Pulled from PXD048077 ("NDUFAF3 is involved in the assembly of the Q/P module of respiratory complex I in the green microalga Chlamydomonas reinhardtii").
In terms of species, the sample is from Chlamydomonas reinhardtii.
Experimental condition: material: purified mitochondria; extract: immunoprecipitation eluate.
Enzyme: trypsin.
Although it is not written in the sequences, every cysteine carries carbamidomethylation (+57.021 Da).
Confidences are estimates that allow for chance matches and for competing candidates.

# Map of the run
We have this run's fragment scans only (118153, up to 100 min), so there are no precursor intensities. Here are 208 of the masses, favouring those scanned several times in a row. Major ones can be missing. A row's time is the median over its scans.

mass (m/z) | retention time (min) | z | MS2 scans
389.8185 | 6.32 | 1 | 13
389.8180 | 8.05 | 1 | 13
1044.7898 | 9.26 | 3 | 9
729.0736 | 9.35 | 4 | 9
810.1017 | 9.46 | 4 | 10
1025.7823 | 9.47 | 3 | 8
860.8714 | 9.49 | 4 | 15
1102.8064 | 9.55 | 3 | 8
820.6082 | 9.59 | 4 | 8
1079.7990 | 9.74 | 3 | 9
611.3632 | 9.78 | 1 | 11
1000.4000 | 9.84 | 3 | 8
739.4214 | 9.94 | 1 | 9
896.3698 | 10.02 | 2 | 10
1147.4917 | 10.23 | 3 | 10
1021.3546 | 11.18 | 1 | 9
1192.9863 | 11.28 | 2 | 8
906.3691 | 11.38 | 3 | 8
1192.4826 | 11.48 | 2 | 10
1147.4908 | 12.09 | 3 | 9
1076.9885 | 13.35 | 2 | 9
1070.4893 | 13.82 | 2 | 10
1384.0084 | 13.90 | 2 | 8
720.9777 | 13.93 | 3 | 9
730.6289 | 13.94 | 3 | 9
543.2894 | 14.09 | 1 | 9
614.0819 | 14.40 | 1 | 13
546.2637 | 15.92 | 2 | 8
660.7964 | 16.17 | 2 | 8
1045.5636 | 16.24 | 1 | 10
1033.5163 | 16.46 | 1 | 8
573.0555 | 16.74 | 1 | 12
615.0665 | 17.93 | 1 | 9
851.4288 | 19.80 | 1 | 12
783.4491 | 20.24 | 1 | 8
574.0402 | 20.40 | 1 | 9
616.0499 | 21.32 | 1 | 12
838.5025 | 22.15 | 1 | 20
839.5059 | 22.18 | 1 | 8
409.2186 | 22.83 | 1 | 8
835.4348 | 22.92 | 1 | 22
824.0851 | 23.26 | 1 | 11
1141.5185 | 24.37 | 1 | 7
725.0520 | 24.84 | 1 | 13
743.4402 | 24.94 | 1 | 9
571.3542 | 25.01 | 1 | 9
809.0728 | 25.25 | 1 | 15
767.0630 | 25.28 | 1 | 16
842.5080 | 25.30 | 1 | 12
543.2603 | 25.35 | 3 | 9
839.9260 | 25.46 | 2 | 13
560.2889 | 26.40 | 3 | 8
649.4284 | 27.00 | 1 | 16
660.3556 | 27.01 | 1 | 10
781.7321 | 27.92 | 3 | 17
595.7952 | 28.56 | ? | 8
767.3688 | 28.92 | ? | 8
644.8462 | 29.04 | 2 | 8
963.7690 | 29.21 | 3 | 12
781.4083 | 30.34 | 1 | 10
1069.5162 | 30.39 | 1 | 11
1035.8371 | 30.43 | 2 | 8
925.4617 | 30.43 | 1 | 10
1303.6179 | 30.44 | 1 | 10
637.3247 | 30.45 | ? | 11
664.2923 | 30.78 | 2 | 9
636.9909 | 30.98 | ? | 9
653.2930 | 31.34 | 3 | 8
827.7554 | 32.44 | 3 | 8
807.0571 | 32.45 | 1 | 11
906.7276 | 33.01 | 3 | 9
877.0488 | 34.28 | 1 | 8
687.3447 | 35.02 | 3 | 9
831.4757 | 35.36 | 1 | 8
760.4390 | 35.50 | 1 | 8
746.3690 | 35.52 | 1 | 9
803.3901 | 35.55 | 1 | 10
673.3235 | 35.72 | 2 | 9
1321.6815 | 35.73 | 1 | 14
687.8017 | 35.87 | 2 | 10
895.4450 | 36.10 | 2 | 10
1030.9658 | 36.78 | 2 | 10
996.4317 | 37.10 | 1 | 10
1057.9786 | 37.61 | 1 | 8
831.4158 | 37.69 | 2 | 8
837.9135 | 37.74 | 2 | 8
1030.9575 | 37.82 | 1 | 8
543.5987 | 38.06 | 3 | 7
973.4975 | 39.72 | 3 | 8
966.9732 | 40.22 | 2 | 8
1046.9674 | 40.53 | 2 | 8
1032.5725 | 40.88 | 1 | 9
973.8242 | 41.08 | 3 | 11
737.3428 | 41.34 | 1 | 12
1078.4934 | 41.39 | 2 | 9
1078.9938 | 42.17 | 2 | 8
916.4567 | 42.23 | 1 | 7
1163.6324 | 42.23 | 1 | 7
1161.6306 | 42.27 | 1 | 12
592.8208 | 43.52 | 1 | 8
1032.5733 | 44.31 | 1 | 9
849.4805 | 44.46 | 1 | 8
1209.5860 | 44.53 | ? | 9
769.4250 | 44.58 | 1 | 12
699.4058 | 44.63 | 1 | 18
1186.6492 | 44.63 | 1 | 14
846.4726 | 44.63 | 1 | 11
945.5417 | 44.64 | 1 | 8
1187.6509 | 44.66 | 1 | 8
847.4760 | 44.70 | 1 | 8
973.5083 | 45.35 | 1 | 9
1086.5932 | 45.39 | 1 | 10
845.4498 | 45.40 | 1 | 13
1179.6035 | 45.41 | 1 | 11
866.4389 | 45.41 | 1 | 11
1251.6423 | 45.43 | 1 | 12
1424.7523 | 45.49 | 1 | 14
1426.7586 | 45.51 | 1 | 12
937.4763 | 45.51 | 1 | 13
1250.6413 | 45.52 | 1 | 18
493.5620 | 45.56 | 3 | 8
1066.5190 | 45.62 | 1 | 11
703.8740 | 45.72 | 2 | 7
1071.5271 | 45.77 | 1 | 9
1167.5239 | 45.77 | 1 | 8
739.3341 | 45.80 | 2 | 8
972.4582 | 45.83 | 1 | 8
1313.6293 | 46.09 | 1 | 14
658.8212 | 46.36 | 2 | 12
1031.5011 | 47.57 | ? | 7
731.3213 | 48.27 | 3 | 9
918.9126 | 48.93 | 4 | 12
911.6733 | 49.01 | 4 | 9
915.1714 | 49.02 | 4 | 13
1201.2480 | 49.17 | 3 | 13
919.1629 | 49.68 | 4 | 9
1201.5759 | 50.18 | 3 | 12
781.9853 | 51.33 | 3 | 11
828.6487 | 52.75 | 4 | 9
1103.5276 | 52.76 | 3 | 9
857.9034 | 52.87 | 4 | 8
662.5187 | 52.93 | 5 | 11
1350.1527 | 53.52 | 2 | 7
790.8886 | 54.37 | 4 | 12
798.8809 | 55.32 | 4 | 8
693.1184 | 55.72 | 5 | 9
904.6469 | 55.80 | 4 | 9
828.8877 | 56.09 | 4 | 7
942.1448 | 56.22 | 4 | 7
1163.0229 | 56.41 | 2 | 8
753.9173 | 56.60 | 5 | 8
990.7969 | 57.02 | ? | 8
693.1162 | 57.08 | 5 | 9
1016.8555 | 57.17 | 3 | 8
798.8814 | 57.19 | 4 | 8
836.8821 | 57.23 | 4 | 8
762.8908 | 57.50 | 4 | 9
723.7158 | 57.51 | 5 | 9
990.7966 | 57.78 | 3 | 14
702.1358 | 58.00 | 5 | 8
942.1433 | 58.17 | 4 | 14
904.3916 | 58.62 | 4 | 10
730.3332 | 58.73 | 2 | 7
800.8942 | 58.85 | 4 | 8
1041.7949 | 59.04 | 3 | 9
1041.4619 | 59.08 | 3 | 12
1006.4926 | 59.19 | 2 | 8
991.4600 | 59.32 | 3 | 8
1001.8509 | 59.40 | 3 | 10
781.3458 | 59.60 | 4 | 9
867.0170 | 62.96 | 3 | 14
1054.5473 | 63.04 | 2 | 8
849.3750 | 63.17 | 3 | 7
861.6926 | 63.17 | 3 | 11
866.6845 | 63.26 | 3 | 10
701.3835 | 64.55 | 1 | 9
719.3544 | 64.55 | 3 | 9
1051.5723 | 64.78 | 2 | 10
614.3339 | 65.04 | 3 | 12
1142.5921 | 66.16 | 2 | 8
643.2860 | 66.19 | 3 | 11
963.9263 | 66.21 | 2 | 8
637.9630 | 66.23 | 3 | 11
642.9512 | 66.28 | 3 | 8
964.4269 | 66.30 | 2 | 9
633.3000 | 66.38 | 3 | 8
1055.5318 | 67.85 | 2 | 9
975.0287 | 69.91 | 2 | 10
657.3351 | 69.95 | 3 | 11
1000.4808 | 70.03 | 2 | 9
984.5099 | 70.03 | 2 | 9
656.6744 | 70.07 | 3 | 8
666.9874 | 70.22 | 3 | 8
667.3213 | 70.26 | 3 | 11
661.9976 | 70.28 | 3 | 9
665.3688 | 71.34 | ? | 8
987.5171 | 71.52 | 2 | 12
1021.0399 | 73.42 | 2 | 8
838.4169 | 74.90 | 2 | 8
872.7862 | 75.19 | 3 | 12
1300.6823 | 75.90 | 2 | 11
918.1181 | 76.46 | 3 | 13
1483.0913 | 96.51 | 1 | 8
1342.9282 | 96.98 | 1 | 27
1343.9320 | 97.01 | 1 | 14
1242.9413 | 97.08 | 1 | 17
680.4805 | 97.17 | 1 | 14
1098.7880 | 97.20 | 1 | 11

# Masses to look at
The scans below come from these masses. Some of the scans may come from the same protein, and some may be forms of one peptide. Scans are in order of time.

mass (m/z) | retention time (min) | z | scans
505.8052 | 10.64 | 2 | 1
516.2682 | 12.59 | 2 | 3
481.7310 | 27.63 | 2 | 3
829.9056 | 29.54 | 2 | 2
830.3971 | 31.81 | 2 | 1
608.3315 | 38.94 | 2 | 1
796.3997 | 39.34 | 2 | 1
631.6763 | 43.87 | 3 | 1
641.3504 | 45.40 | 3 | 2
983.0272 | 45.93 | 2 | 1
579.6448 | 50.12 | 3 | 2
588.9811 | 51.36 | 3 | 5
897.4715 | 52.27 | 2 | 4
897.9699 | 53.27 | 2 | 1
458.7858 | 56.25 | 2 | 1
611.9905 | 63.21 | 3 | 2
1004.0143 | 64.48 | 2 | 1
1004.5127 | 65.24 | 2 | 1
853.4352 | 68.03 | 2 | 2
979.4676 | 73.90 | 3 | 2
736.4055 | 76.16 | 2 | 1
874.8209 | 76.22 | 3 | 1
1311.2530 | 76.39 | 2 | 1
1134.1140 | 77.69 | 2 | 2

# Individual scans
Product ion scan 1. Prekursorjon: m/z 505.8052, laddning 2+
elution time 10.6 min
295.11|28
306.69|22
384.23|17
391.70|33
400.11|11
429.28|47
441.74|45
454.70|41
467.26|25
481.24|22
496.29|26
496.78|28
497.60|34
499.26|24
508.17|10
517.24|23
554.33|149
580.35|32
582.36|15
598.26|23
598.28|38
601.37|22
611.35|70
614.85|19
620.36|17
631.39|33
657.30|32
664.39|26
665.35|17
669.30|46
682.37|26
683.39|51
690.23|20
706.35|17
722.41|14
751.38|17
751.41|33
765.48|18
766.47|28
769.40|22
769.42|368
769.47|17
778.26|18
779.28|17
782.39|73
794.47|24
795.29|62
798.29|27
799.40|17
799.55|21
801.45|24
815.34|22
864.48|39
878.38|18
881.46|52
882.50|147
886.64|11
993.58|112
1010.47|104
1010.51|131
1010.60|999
Top hit: KLSAGPPAAAK
Estimated confidence: firm, 99%
Peak identities: 554.33: b6, 611.35: y7, 665.35: y8-NH3, 682.37: y8, 722.41: b8, 751.41: y9-H2O, 769.42: y9, 864.48: b10, 882.50: y10

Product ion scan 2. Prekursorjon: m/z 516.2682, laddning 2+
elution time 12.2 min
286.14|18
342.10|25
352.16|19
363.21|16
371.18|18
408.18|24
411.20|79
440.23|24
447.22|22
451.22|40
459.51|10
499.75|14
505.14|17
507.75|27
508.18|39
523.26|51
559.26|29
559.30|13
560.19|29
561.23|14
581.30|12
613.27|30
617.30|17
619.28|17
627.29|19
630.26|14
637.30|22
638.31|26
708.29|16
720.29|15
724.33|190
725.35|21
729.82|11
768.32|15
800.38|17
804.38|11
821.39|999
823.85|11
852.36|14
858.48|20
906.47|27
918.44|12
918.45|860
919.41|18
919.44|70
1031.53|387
Top hit: LPPSNAYNR
Estimated confidence: firm, 99%
Peak identities: 411.20: y7 2+, 451.22: y8-NH3 2+, 507.75: precursor-NH3 2+, 523.26: y4, 637.30: y5, 724.33: y6, 725.35: b7-H2O, 821.39: y7, 918.44: y8, 1031.53: precursor

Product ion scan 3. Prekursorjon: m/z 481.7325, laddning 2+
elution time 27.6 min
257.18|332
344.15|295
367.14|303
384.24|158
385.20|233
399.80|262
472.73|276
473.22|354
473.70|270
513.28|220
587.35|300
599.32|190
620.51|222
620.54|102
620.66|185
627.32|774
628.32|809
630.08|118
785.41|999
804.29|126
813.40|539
Top hit: RVAGENWM
Estimated confidence: firm, 98%
Peak identities: 384.24: b4, 472.73: precursor-H2O 2+, 473.22: precursor-NH3 2+, 513.28: b5, 627.32: b6, 785.41: a7, 813.40: b7

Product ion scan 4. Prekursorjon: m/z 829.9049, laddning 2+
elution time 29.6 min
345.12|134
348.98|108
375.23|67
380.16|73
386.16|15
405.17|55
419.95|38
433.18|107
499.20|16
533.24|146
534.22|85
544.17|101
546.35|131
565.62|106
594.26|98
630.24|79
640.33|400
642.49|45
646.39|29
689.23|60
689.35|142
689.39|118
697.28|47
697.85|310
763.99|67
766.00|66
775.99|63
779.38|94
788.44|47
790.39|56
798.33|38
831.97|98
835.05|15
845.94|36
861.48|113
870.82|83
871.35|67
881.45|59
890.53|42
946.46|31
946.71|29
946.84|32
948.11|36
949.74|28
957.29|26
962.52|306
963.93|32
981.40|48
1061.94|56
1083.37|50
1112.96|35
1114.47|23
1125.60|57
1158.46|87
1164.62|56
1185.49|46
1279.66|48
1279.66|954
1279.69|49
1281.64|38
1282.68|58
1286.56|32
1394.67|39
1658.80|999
Top hit: TYDPGYTNTTAVISR
Estimated confidence: firm, 99%
Peak identities: 375.23: y3, 534.22: b5, 640.33: y12 2+, 646.39: y6, 697.28: b6, 697.85: y13 2+, 779.38: y14 2+, 798.33: b7, 861.48: y8, 962.52: y9, 1114.47: b10, 1125.60: y10, 1185.49: b11, 1279.66: y12, 1394.67: y13, 1658.80: precursor

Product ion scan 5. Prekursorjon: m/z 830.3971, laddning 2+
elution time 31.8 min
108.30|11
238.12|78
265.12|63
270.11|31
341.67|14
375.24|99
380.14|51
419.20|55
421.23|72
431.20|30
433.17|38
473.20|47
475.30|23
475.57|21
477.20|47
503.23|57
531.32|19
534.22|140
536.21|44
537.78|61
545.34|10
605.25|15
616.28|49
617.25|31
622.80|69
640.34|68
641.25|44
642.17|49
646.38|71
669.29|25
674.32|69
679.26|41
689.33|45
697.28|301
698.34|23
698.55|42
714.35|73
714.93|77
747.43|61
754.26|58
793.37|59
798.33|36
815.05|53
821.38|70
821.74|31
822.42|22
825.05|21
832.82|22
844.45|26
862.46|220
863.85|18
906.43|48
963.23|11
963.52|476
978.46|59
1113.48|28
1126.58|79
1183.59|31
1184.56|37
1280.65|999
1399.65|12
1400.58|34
Against scan 4, the neutral mass is about 0.98 Da heavier. The peaks in common include that scan's b5, b6, b7, y3 and y6. Shifted by that mass, divided by the ion's charge: that scan's y8 to 862.46, y9 to 963.52, y10 to 1126.58, y12 to 1280.65, y13 2+ to 698.34.
Top hit: TYDPGYTN(deam)TTAVISR
Estimated confidence: firm, 99%
Peak identities: 270.11: int. DPG, 375.24: y3, 380.14: b3, 433.17: int. YDPG, 477.20: b4, 534.22: b5, 545.34: y5, 646.38: y6, 669.29: a6, 689.33: y13-H2O 2+, 697.28: b6, 698.34: y13 2+, 747.43: y7, 798.33: b7, 821.38: precursor-H2O 2+, 844.45: y8-H2O, 862.46: y8, 963.52: y9, 1126.58: y10, 1183.59: y11, 1280.65: y12

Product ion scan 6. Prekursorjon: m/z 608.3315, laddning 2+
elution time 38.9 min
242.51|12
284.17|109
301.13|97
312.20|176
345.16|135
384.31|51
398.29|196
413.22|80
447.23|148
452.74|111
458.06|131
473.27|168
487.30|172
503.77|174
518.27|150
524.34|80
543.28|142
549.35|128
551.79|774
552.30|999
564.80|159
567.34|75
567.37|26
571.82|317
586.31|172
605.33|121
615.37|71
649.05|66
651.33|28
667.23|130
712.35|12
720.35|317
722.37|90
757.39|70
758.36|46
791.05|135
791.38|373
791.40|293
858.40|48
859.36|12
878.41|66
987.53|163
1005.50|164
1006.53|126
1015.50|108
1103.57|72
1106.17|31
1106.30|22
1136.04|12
Top hit: IPTIAAMAYHK
Estimated confidence: firm, 99%
Peak identities: 284.17: y2, 312.20: b3, 447.23: y3, 452.74: y8 2+, 518.27: y4, 543.28: y10-NH3 2+, 551.79: y10 2+, 552.30: y10 2+ isotope, 567.34: b6, 720.35: y6, 791.38: y7, 1005.50: y9

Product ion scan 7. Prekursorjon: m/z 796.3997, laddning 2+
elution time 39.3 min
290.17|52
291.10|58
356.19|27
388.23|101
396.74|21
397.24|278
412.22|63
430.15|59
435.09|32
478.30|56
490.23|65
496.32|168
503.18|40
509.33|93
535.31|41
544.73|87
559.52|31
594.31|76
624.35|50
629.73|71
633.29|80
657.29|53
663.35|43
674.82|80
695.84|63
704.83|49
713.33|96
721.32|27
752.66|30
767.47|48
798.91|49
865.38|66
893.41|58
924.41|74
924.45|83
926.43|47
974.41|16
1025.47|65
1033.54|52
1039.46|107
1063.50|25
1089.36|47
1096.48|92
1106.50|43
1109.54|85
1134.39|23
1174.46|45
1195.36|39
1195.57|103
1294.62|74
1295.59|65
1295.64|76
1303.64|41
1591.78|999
Top hit: TPVVVGN(deam)CTGFAVNR
Estimated confidence: firm, 98%
Peak identities: 388.23: y3, 397.24: b4, 478.30: b5-H2O, 496.32: b5, 663.35: y6, 924.45: y8, 1039.46: y9, 1096.48: y10, 1195.57: y11, 1294.62: y12, 1303.64: b13, 1591.78: precursor

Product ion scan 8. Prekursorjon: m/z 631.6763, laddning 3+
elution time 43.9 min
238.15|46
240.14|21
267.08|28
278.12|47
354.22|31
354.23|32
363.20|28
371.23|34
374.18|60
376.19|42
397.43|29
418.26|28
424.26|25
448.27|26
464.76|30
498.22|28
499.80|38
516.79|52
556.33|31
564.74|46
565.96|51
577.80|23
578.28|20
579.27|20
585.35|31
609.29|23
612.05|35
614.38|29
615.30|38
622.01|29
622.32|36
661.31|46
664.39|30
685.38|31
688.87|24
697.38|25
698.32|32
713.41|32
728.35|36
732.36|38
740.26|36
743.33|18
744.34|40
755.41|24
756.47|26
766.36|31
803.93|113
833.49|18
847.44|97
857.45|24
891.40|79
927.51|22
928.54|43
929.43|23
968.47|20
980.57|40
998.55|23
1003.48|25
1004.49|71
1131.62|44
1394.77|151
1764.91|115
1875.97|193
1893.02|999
Top hit: KASPDPEGLAPLLEGSRR
Estimated confidence: good, 90%
Peak identities: 418.26: y3, 499.80: y9 2+, 556.33: y10 2+, 579.27: b6-NH3, 688.87: y13-H2O 2+, 755.41: y14 2+, 803.93: y15 2+, 847.44: y16 2+, 980.57: y9-H2O, 1394.77: y13, 1764.91: y17, 1893.02: precursor

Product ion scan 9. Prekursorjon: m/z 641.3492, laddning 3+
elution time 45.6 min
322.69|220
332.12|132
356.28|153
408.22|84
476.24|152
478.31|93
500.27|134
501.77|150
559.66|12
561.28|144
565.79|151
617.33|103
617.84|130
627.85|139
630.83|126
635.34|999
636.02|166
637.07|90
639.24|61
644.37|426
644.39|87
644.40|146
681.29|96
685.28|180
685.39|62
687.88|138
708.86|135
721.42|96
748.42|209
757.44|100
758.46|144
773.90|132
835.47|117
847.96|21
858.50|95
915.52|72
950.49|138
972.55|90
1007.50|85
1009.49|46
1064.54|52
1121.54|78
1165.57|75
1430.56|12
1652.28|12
Top hit: KYTLEISDGGTINAQALK
Estimated confidence: firm, 99%
Peak identities: 322.69: y6 2+, 617.33: b5-H2O, 630.83: b12-H2O 2+, 635.34: b5, 644.37: y6, 708.86: y14 2+, 748.42: b6, 757.44: y7, 835.47: b7, 858.50: y8, 915.52: y9, 950.49: b8, 972.55: y10, 1007.50: b9, 1064.54: b10, 1165.57: b11

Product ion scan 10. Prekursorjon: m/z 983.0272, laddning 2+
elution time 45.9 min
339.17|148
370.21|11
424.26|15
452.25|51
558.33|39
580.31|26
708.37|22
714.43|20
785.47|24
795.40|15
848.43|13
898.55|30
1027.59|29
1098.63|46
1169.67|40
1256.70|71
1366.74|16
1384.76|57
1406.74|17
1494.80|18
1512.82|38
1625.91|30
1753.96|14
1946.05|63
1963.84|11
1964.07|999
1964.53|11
Top hit: LQQQVQRGPGSARQPTGR selected as M+1
Estimated confidence: tentative, 40%
Close rivals: LQQQVQRGPGSARQ(deam)PTGR (speculative, 15%)
The extra dalton could be deamidation or an isotope peak.
Peak identities (best match): 370.21: b3, 580.31: b5-NH3, 708.37: b6-NH3, 1406.74: b13, 1964.07: precursor

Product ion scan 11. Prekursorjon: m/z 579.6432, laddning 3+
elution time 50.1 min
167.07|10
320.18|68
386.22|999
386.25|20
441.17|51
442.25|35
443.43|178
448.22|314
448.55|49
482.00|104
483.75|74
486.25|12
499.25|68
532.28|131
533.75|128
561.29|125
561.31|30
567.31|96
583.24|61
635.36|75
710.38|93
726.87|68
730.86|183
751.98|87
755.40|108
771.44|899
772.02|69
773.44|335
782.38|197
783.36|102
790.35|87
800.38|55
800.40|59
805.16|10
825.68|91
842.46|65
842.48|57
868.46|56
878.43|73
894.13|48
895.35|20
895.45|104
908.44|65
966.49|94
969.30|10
Top hit: KASPDPEGLAPLLEGSR
Estimated confidence: good, 90%
Peak identities: 386.22: y7 2+, 448.22: y4, 483.75: b10 2+, 499.25: b5, 532.28: b11 2+, 561.29: y5, 771.44: y7, 782.38: b8, 842.48: y8, 878.43: b9-NH3, 895.45: b9, 966.49: b10

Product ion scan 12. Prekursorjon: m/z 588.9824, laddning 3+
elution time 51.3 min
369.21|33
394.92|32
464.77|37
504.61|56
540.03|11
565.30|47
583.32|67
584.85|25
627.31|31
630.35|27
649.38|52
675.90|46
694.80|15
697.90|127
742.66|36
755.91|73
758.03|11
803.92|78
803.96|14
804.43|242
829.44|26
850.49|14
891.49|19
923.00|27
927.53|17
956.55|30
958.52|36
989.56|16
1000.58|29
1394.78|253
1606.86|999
Top hit: ASPDPEGLAPLLEGSRR
Estimated confidence: good, 90%
Peak identities: 565.30: y16 3+, 583.32: precursor-NH3 3+, 584.85: y11 2+, 697.90: y13 2+, 803.92: y15 2+, 927.53: y8, 1394.78: y13, 1606.86: y15

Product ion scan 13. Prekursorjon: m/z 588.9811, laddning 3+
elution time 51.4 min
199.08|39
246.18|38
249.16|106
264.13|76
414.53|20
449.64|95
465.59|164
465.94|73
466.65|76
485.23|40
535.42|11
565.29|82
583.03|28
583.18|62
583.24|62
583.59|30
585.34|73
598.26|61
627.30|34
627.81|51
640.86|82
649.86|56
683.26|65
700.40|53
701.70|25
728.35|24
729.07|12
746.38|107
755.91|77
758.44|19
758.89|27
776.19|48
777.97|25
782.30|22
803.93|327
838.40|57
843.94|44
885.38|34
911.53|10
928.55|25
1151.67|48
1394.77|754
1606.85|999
Same precursor as scan 12 and at about the same time. Recurring here: that scan's y13, y15 and y15 2+.
Top hit: ASPDPEGLAPLLEGSRR
Estimated confidence: tentative, 60%
Peak identities: 565.29: int. PEGLAP, 803.93: y15 2+, 838.40: b9, 1151.67: y11-NH3, 1394.77: y13, 1606.85: y15

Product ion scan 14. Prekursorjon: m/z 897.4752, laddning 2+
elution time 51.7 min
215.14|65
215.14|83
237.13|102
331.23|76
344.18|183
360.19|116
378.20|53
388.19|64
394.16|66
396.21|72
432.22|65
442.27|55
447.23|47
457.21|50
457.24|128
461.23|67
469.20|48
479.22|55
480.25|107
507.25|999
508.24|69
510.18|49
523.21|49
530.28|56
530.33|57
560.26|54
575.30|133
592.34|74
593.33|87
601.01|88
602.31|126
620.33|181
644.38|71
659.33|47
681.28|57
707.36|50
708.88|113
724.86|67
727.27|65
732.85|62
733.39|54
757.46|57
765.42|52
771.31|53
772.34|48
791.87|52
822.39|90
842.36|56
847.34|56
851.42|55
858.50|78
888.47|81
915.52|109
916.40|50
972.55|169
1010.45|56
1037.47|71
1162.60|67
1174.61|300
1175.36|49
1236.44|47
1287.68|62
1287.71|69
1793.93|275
Compared with scan 9, this peptide measures about 128.09 Da lighter. Shared peaks include scan 9's y6, y7, y8, y9, y10 and y14 2+. Moved by the same mass: that scan's b5 to 507.25 (b4 here), b6 to 620.33 (b5 here), b7 to 707.36 (b6 here), b8 to 822.39 (b7 here), b11 to 1037.47 (b10 here).
Top hit: YTLEISDGGTINAQALK
Estimated confidence: firm, 99%
Peak identities: 331.23: y3, 344.18: int. TLE, 360.19: b3-H2O, 378.20: b3, 442.27: y4-NH3, 507.25: b4, 530.33: y5, 592.34: a5, 602.31: b5-H2O, 620.33: b5, 644.38: y6, 707.36: b6, 708.88: y14 2+, 757.46: y7, 765.42: y15 2+, 822.39: b7, 858.50: y8, 888.47: precursor-H2O 2+, 915.52: y9, 972.55: y10, 1037.47: b10, 1174.61: y12, 1287.68: y13, 1793.93: precursor

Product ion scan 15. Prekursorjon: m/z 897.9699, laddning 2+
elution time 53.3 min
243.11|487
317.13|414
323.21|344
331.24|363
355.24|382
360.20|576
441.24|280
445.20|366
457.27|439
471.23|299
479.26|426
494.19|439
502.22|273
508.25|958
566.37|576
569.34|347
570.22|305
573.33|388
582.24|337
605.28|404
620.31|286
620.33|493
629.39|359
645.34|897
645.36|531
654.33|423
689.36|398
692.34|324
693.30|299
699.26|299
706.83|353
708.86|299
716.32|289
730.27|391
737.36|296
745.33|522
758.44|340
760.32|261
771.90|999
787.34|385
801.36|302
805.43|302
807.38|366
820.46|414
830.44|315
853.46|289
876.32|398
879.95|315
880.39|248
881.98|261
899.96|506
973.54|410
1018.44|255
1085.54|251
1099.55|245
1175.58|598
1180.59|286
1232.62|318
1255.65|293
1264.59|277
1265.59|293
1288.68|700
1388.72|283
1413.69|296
Relative to scan 14, this peptide measures about 0.99 Da heavier. Recurring here: scan 14's b5. Shifted by that mass: scan 14's y6 to 645.36, y7 to 758.44, y10 to 973.54, y12 to 1175.58, y13 to 1288.68.
Top hit: YTLEISDGGTIN(deam)AQALK
Estimated confidence: fair, 65%
Close rivals: YTLEISDGGTINAQ(deam)ALK (speculative, 10%)
Positional isomers that this scan does not fully resolve.
Peak identities (best match): 360.20: b3-H2O, 620.33: b5, 645.36: y6, 689.36: b6-H2O, 758.44: y7, 973.54: y10, 1175.58: y12, 1265.59: b12, 1288.68: y13

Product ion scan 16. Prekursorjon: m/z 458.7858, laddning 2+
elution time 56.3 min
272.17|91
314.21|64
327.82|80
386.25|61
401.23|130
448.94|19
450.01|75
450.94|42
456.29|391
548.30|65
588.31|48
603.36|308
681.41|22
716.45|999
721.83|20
Top hit: TVLFAIPR
Estimated confidence: firm, 99%
Peak identities: 272.17: y2, 314.21: b3, 456.29: y4, 603.36: y5, 716.45: y6

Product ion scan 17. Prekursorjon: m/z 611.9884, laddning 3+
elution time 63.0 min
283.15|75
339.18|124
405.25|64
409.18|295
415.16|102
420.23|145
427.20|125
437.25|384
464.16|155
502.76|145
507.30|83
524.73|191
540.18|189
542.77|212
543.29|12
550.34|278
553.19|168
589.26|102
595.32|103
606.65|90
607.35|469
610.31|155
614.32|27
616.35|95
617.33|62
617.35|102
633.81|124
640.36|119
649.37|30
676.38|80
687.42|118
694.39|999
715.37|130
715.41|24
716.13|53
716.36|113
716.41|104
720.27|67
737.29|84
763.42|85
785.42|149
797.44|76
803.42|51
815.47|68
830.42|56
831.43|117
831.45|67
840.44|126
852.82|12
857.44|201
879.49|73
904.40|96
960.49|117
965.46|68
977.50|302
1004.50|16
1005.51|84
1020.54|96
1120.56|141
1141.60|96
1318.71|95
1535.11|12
Top hit: KLYPNVDFYSGLVYR
Estimated confidence: firm, 99%
Peak identities: 339.18: y6-NH3 2+, 405.25: b3, 420.23: y3-NH3, 437.25: y3, 502.76: y8 2+, 550.34: y4, 607.35: y5, 616.35: b5, 633.81: b11-H2O 2+, 676.38: y6-H2O, 694.39: y6, 715.37: y12 2+, 715.41: b6, 830.42: b14 2+, 857.44: y7, 960.49: b8-NH3, 977.50: b8, 1004.50: y8

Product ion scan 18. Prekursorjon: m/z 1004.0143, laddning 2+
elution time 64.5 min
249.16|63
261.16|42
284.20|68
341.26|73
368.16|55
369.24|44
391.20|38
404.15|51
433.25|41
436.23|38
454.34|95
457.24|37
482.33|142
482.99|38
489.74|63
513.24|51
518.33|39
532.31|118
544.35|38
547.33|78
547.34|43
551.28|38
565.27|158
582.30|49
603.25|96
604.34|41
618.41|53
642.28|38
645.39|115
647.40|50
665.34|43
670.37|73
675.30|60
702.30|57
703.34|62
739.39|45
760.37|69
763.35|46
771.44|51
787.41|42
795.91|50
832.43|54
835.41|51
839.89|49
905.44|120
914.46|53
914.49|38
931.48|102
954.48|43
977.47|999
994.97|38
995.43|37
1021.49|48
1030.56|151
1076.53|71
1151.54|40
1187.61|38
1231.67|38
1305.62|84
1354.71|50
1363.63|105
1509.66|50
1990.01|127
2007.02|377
Top hit: VVIGLYGNDVPDTVENFR
Estimated confidence: good, 90%
Peak identities: 436.23: y3, 454.34: a5, 482.33: b5, 565.27: y4, 645.39: b6, 763.35: y13 2+, 839.89: y15-NH3 2+, 914.46: b9-NH3, 931.48: b9, 954.48: y17 2+, 977.47: y8, 1030.56: b10, 1076.53: y9, 1305.62: y11, 2007.02: precursor

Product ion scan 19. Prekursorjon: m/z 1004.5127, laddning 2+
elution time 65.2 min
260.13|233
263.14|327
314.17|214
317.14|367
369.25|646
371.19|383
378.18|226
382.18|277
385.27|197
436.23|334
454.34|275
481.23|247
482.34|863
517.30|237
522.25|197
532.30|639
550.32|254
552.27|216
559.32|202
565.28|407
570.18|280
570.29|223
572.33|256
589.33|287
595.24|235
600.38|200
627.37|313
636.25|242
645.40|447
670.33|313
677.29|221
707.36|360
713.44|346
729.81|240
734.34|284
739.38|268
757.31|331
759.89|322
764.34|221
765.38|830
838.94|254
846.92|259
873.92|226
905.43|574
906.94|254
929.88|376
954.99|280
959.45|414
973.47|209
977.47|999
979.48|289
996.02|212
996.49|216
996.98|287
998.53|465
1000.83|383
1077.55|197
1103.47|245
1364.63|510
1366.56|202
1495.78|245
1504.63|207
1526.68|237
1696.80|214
Compared with scan 18, this peptide measures about 1.00 Da heavier. Recurring here: scan 18's b5, b6, y3, y4 and y8.
Top hit: VVIGLYGN(deam)DVPDTVENFR
Estimated confidence: good, 90%
Peak identities: 369.25: b4, 436.23: y3, 482.34: b5, 565.28: y4, 645.40: b6, 765.38: y6, 905.43: y16 2+, 959.45: y8-H2O, 977.47: y8, 1526.68: y13, 1696.80: y15

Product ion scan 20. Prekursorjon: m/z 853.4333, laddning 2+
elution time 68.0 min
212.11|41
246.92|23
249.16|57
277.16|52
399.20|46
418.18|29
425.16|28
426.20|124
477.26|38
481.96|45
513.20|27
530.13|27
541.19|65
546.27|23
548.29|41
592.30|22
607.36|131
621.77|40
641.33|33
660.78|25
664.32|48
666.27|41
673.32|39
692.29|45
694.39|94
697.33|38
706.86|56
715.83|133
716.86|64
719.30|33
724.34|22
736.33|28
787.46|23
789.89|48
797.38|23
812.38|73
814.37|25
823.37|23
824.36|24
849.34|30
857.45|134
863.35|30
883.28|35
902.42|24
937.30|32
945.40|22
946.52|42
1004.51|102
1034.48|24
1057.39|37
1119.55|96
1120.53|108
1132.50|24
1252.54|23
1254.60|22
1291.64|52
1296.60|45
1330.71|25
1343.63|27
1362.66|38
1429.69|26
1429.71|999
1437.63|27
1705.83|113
Relative to scan 17, this peptide measures about 128.09 Da lighter. Recurring here: scan 17's y5, y6 and y7.
Top hit: LYPNVDFYSGLVYR
Estimated confidence: good, 90%
Peak identities: 249.16: a2, 426.20: int. PNVD, 607.36: y5, 694.39: y6, 736.33: int. PNVDFY, 857.45: y7, 1119.55: y9, 1429.71: y12

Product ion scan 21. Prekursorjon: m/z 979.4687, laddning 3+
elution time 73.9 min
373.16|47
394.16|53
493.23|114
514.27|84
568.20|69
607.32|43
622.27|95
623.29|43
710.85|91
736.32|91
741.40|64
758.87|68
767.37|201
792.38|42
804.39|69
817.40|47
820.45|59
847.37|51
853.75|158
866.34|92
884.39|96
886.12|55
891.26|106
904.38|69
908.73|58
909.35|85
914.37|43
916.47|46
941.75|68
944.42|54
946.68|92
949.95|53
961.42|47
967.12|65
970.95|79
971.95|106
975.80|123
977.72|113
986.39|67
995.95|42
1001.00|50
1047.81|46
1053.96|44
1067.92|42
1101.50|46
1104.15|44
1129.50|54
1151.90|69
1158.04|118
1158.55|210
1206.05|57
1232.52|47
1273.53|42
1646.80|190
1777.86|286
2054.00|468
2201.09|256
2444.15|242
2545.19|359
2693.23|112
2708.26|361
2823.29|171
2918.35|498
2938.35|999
Top hit: LDYTENFLYMLDGGYNPQYRPNPR
Estimated confidence: firm, 99%
Peak identities: 493.23: b4, 514.27: y8 2+, 622.27: b5, 736.32: b6, 767.37: y13 2+, 866.34: b7-NH3, 970.95: y16 2+, 1158.04: y19 2+, 1158.55: y19 2+ isotope, 1273.53: b10-NH3, 1646.80: y14, 1777.86: y15, 2054.00: y17, 2201.09: y18, 2444.15: y20, 2545.19: y21, 2708.26: y22, 2823.29: y23

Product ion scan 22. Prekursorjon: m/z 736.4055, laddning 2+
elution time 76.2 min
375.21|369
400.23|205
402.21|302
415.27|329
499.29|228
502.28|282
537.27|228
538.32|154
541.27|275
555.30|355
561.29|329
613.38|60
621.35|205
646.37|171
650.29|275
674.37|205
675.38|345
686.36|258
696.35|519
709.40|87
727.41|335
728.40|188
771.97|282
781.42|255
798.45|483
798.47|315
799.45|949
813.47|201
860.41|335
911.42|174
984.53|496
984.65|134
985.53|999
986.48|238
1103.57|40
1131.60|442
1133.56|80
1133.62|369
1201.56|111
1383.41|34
Top hit: GGLIFWADLVGAPR
Estimated confidence: good, 90%
Peak identities: 400.23: y4, 646.37: a6, 674.37: b6, 709.40: y7-H2O, 727.41: y7, 781.42: y8-NH3, 798.45: y8, 860.41: b8, 984.53: y9, 1131.60: y10

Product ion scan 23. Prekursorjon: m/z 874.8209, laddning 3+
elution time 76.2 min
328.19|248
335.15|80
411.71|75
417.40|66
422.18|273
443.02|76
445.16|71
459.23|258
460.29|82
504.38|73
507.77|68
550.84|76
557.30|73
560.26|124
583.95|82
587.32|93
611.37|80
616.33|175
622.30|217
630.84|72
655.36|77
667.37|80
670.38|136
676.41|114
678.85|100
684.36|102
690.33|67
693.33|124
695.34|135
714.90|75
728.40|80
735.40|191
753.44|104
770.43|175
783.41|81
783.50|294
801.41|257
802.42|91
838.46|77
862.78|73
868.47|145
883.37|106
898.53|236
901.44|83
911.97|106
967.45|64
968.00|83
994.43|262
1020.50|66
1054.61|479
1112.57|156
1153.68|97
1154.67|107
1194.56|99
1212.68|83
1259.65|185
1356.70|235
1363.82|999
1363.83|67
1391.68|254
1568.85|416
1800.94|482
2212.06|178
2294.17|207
Top hit: none found

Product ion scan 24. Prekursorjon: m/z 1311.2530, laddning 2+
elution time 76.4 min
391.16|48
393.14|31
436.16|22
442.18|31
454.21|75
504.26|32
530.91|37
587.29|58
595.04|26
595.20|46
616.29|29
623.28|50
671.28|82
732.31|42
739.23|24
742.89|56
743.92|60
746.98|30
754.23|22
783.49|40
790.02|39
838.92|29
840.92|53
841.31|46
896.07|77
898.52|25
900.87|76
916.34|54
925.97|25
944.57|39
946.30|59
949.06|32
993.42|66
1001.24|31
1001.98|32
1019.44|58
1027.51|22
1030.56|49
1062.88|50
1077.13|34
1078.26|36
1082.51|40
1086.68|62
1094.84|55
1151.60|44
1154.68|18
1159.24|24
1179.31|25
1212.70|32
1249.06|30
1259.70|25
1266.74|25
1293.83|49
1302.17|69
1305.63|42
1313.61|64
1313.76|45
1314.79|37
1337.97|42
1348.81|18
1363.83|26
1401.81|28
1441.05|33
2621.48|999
Top hit: IIKDVAENEVFPLVGVDPLIEIAK
Estimated confidence: tentative, 60%
Close rivals: PAVAVGGPSAQELLRTGGLRALVGGFK (speculative, 5%)
Another sequence also explains some of the peaks.
Peak identities (best match): 783.49: y7, 898.52: y8, 1266.74: y12, 1363.83: y13, 2621.48: precursor

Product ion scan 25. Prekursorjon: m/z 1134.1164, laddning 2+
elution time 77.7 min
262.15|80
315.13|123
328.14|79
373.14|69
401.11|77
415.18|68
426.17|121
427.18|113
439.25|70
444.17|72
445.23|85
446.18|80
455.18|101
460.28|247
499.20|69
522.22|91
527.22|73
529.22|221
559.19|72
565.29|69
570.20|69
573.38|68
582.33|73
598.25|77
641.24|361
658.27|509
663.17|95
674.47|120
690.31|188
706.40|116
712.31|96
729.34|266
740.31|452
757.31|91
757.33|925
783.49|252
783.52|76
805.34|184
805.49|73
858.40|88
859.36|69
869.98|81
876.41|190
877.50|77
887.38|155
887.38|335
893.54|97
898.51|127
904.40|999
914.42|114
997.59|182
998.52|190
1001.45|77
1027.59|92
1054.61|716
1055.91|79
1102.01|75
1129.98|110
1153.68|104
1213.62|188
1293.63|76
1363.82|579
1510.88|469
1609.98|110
Top hit: DVAENEVFPLVGVDPLIEIAK
Estimated confidence: firm, 99%
Peak identities: 315.13: int. AEN, 373.14: int. ENE, 415.18: b4, 439.25: int. DPLI, 444.17: int. AENE, 460.28: y4, 529.22: b5, 641.24: b6-NH3, 658.27: b6, 729.34: a7, 740.31: b7-NH3, 757.33: b7, 783.49: y7, 805.49: y15 2+, 876.41: a8, 887.38: b8-NH3, 898.51: y8, 904.40: b8, 997.59: y9, 1001.45: b9, 1054.61: y10, 1153.68: y11, 1213.62: b11, 1363.82: y13, 1510.88: y14, 1609.98: y15

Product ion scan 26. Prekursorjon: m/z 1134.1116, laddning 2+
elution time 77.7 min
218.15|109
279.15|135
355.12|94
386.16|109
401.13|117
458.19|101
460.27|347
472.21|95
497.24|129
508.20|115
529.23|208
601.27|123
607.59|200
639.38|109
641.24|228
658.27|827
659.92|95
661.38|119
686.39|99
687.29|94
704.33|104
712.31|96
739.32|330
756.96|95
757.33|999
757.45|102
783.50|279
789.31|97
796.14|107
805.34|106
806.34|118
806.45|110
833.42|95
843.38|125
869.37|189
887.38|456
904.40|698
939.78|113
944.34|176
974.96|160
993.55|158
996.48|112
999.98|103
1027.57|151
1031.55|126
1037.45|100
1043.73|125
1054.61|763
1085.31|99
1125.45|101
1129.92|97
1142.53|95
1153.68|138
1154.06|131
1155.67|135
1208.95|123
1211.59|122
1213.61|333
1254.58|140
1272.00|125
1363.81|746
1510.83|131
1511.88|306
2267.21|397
Same precursor as scan 25 and at about the same time. Recurring here: scan 25's b6, b7, b8, b11, y7, y10, y11 and y13.
Top hit: DVAENEVFPLVGVDPLIEIAK
Estimated confidence: good, 90%
Peak identities: 218.15: y2, 460.27: y4, 529.23: b5, 641.24: b6-NH3, 658.27: b6, 739.32: b7-H2O, 757.33: b7, 783.50: y7, 887.38: b8-NH3, 904.40: b8, 1054.61: y10, 1153.68: y11, 1213.61: b11, 1363.81: y13, 2267.21: precursor

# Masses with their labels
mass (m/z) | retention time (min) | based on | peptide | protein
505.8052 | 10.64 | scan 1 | KLSAGPPAAAK | Uncharacterized protein (A0A2K3CS97)
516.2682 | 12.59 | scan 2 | LPPSNAYNR | Citrate synthase (A0A2K3DVJ7)
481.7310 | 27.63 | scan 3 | RVAGENWM | Citrate synthase (A0A2K3DVJ7)
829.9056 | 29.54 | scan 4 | TYDPGYTNTTAVISR | Citrate synthase (A0A2K3DVJ7)
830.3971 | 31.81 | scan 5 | TYDPGYTN(deam)TTAVISR | Citrate synthase (A0A2K3DVJ7)
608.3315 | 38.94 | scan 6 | IPTIAAMAYHK | Citrate synthase (A0A2K3DVJ7)
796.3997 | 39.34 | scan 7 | TPVVVGN(deam)CTGFAVNR | Uncharacterized protein (A0A2K3CS97)
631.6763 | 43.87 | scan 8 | KASPDPEGLAPLLEGSRR | Uncharacterized protein (A0A2K3CS97)
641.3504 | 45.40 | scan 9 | KYTLEISDGGTINAQALK | Citrate synthase (A0A2K3DVJ7)
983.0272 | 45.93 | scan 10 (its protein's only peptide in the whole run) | LQQQVQRGPGSARQPTGR selected as M+1 (only a guess) | Guanylate cyclase domain-containing protein (A0A2K3DN94), if the peptide is right (rests on one peptide)
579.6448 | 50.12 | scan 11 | KASPDPEGLAPLLEGSR | Uncharacterized protein (A0A2K3CS97)
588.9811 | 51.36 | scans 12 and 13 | ASPDPEGLAPLLEGSRR | Uncharacterized protein (A0A2K3CS97)
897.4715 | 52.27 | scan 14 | YTLEISDGGTINAQALK | Citrate synthase (A0A2K3DVJ7)
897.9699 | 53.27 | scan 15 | YTLEISDGGTIN(deam)AQALK (uncertain) | Citrate synthase (A0A2K3DVJ7), if the peptide is right
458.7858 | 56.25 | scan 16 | TVLFAIPR | Citrate synthase (A0A2K3DVJ7)
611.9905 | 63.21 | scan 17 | KLYPNVDFYSGLVYR | Citrate synthase (A0A2K3DVJ7)
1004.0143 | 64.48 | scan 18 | VVIGLYGNDVPDTVENFR | Peptidyl-prolyl cis-trans isomerase (A8JDL5)
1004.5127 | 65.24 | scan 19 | VVIGLYGN(deam)DVPDTVENFR | Peptidyl-prolyl cis-trans isomerase (A8JDL5)
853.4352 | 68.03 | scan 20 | LYPNVDFYSGLVYR | Citrate synthase (A0A2K3DVJ7)
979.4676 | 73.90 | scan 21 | LDYTENFLYMLDGGYNPQYRPNPR | Citrate synthase (A0A2K3DVJ7)
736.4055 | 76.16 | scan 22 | GGLIFWADLVGAPR | Uncharacterized protein (A0A2K3CS97)
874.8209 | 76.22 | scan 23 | not assigned | -
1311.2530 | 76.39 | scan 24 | IIKDVAENEVFPLVGVDPLIEIAK (uncertain) | Citrate synthase (A0A2K3DVJ7), if the peptide is right
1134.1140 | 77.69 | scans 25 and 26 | DVAENEVFPLVGVDPLIEIAK | Citrate synthase (A0A2K3DVJ7)

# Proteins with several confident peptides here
- Scans 1, 7, 8, 11, 12 and 22: 6 peptides of Uncharacterized protein (CHLRE_16g695050v5, A0A2K3CS97). These scans cover residues 488-502, 597-614, 675-688 and 723-733 of its 734 residues. Scan 13 may belong here too.
- Scans 2, 3, 4, 5, 6, 9, 14, 16, 17, 20, 21, 25 and 26: 11 peptides of Citrate synthase (CHLRE_03g149100v5, A0A2K3DVJ7). These scans cover residues 47-64, 77-91, 211-221, 234-257, 361-381, 397-411, 421-428 and 479-495 of its 495 residues. Scans 15 and 24 may belong here too.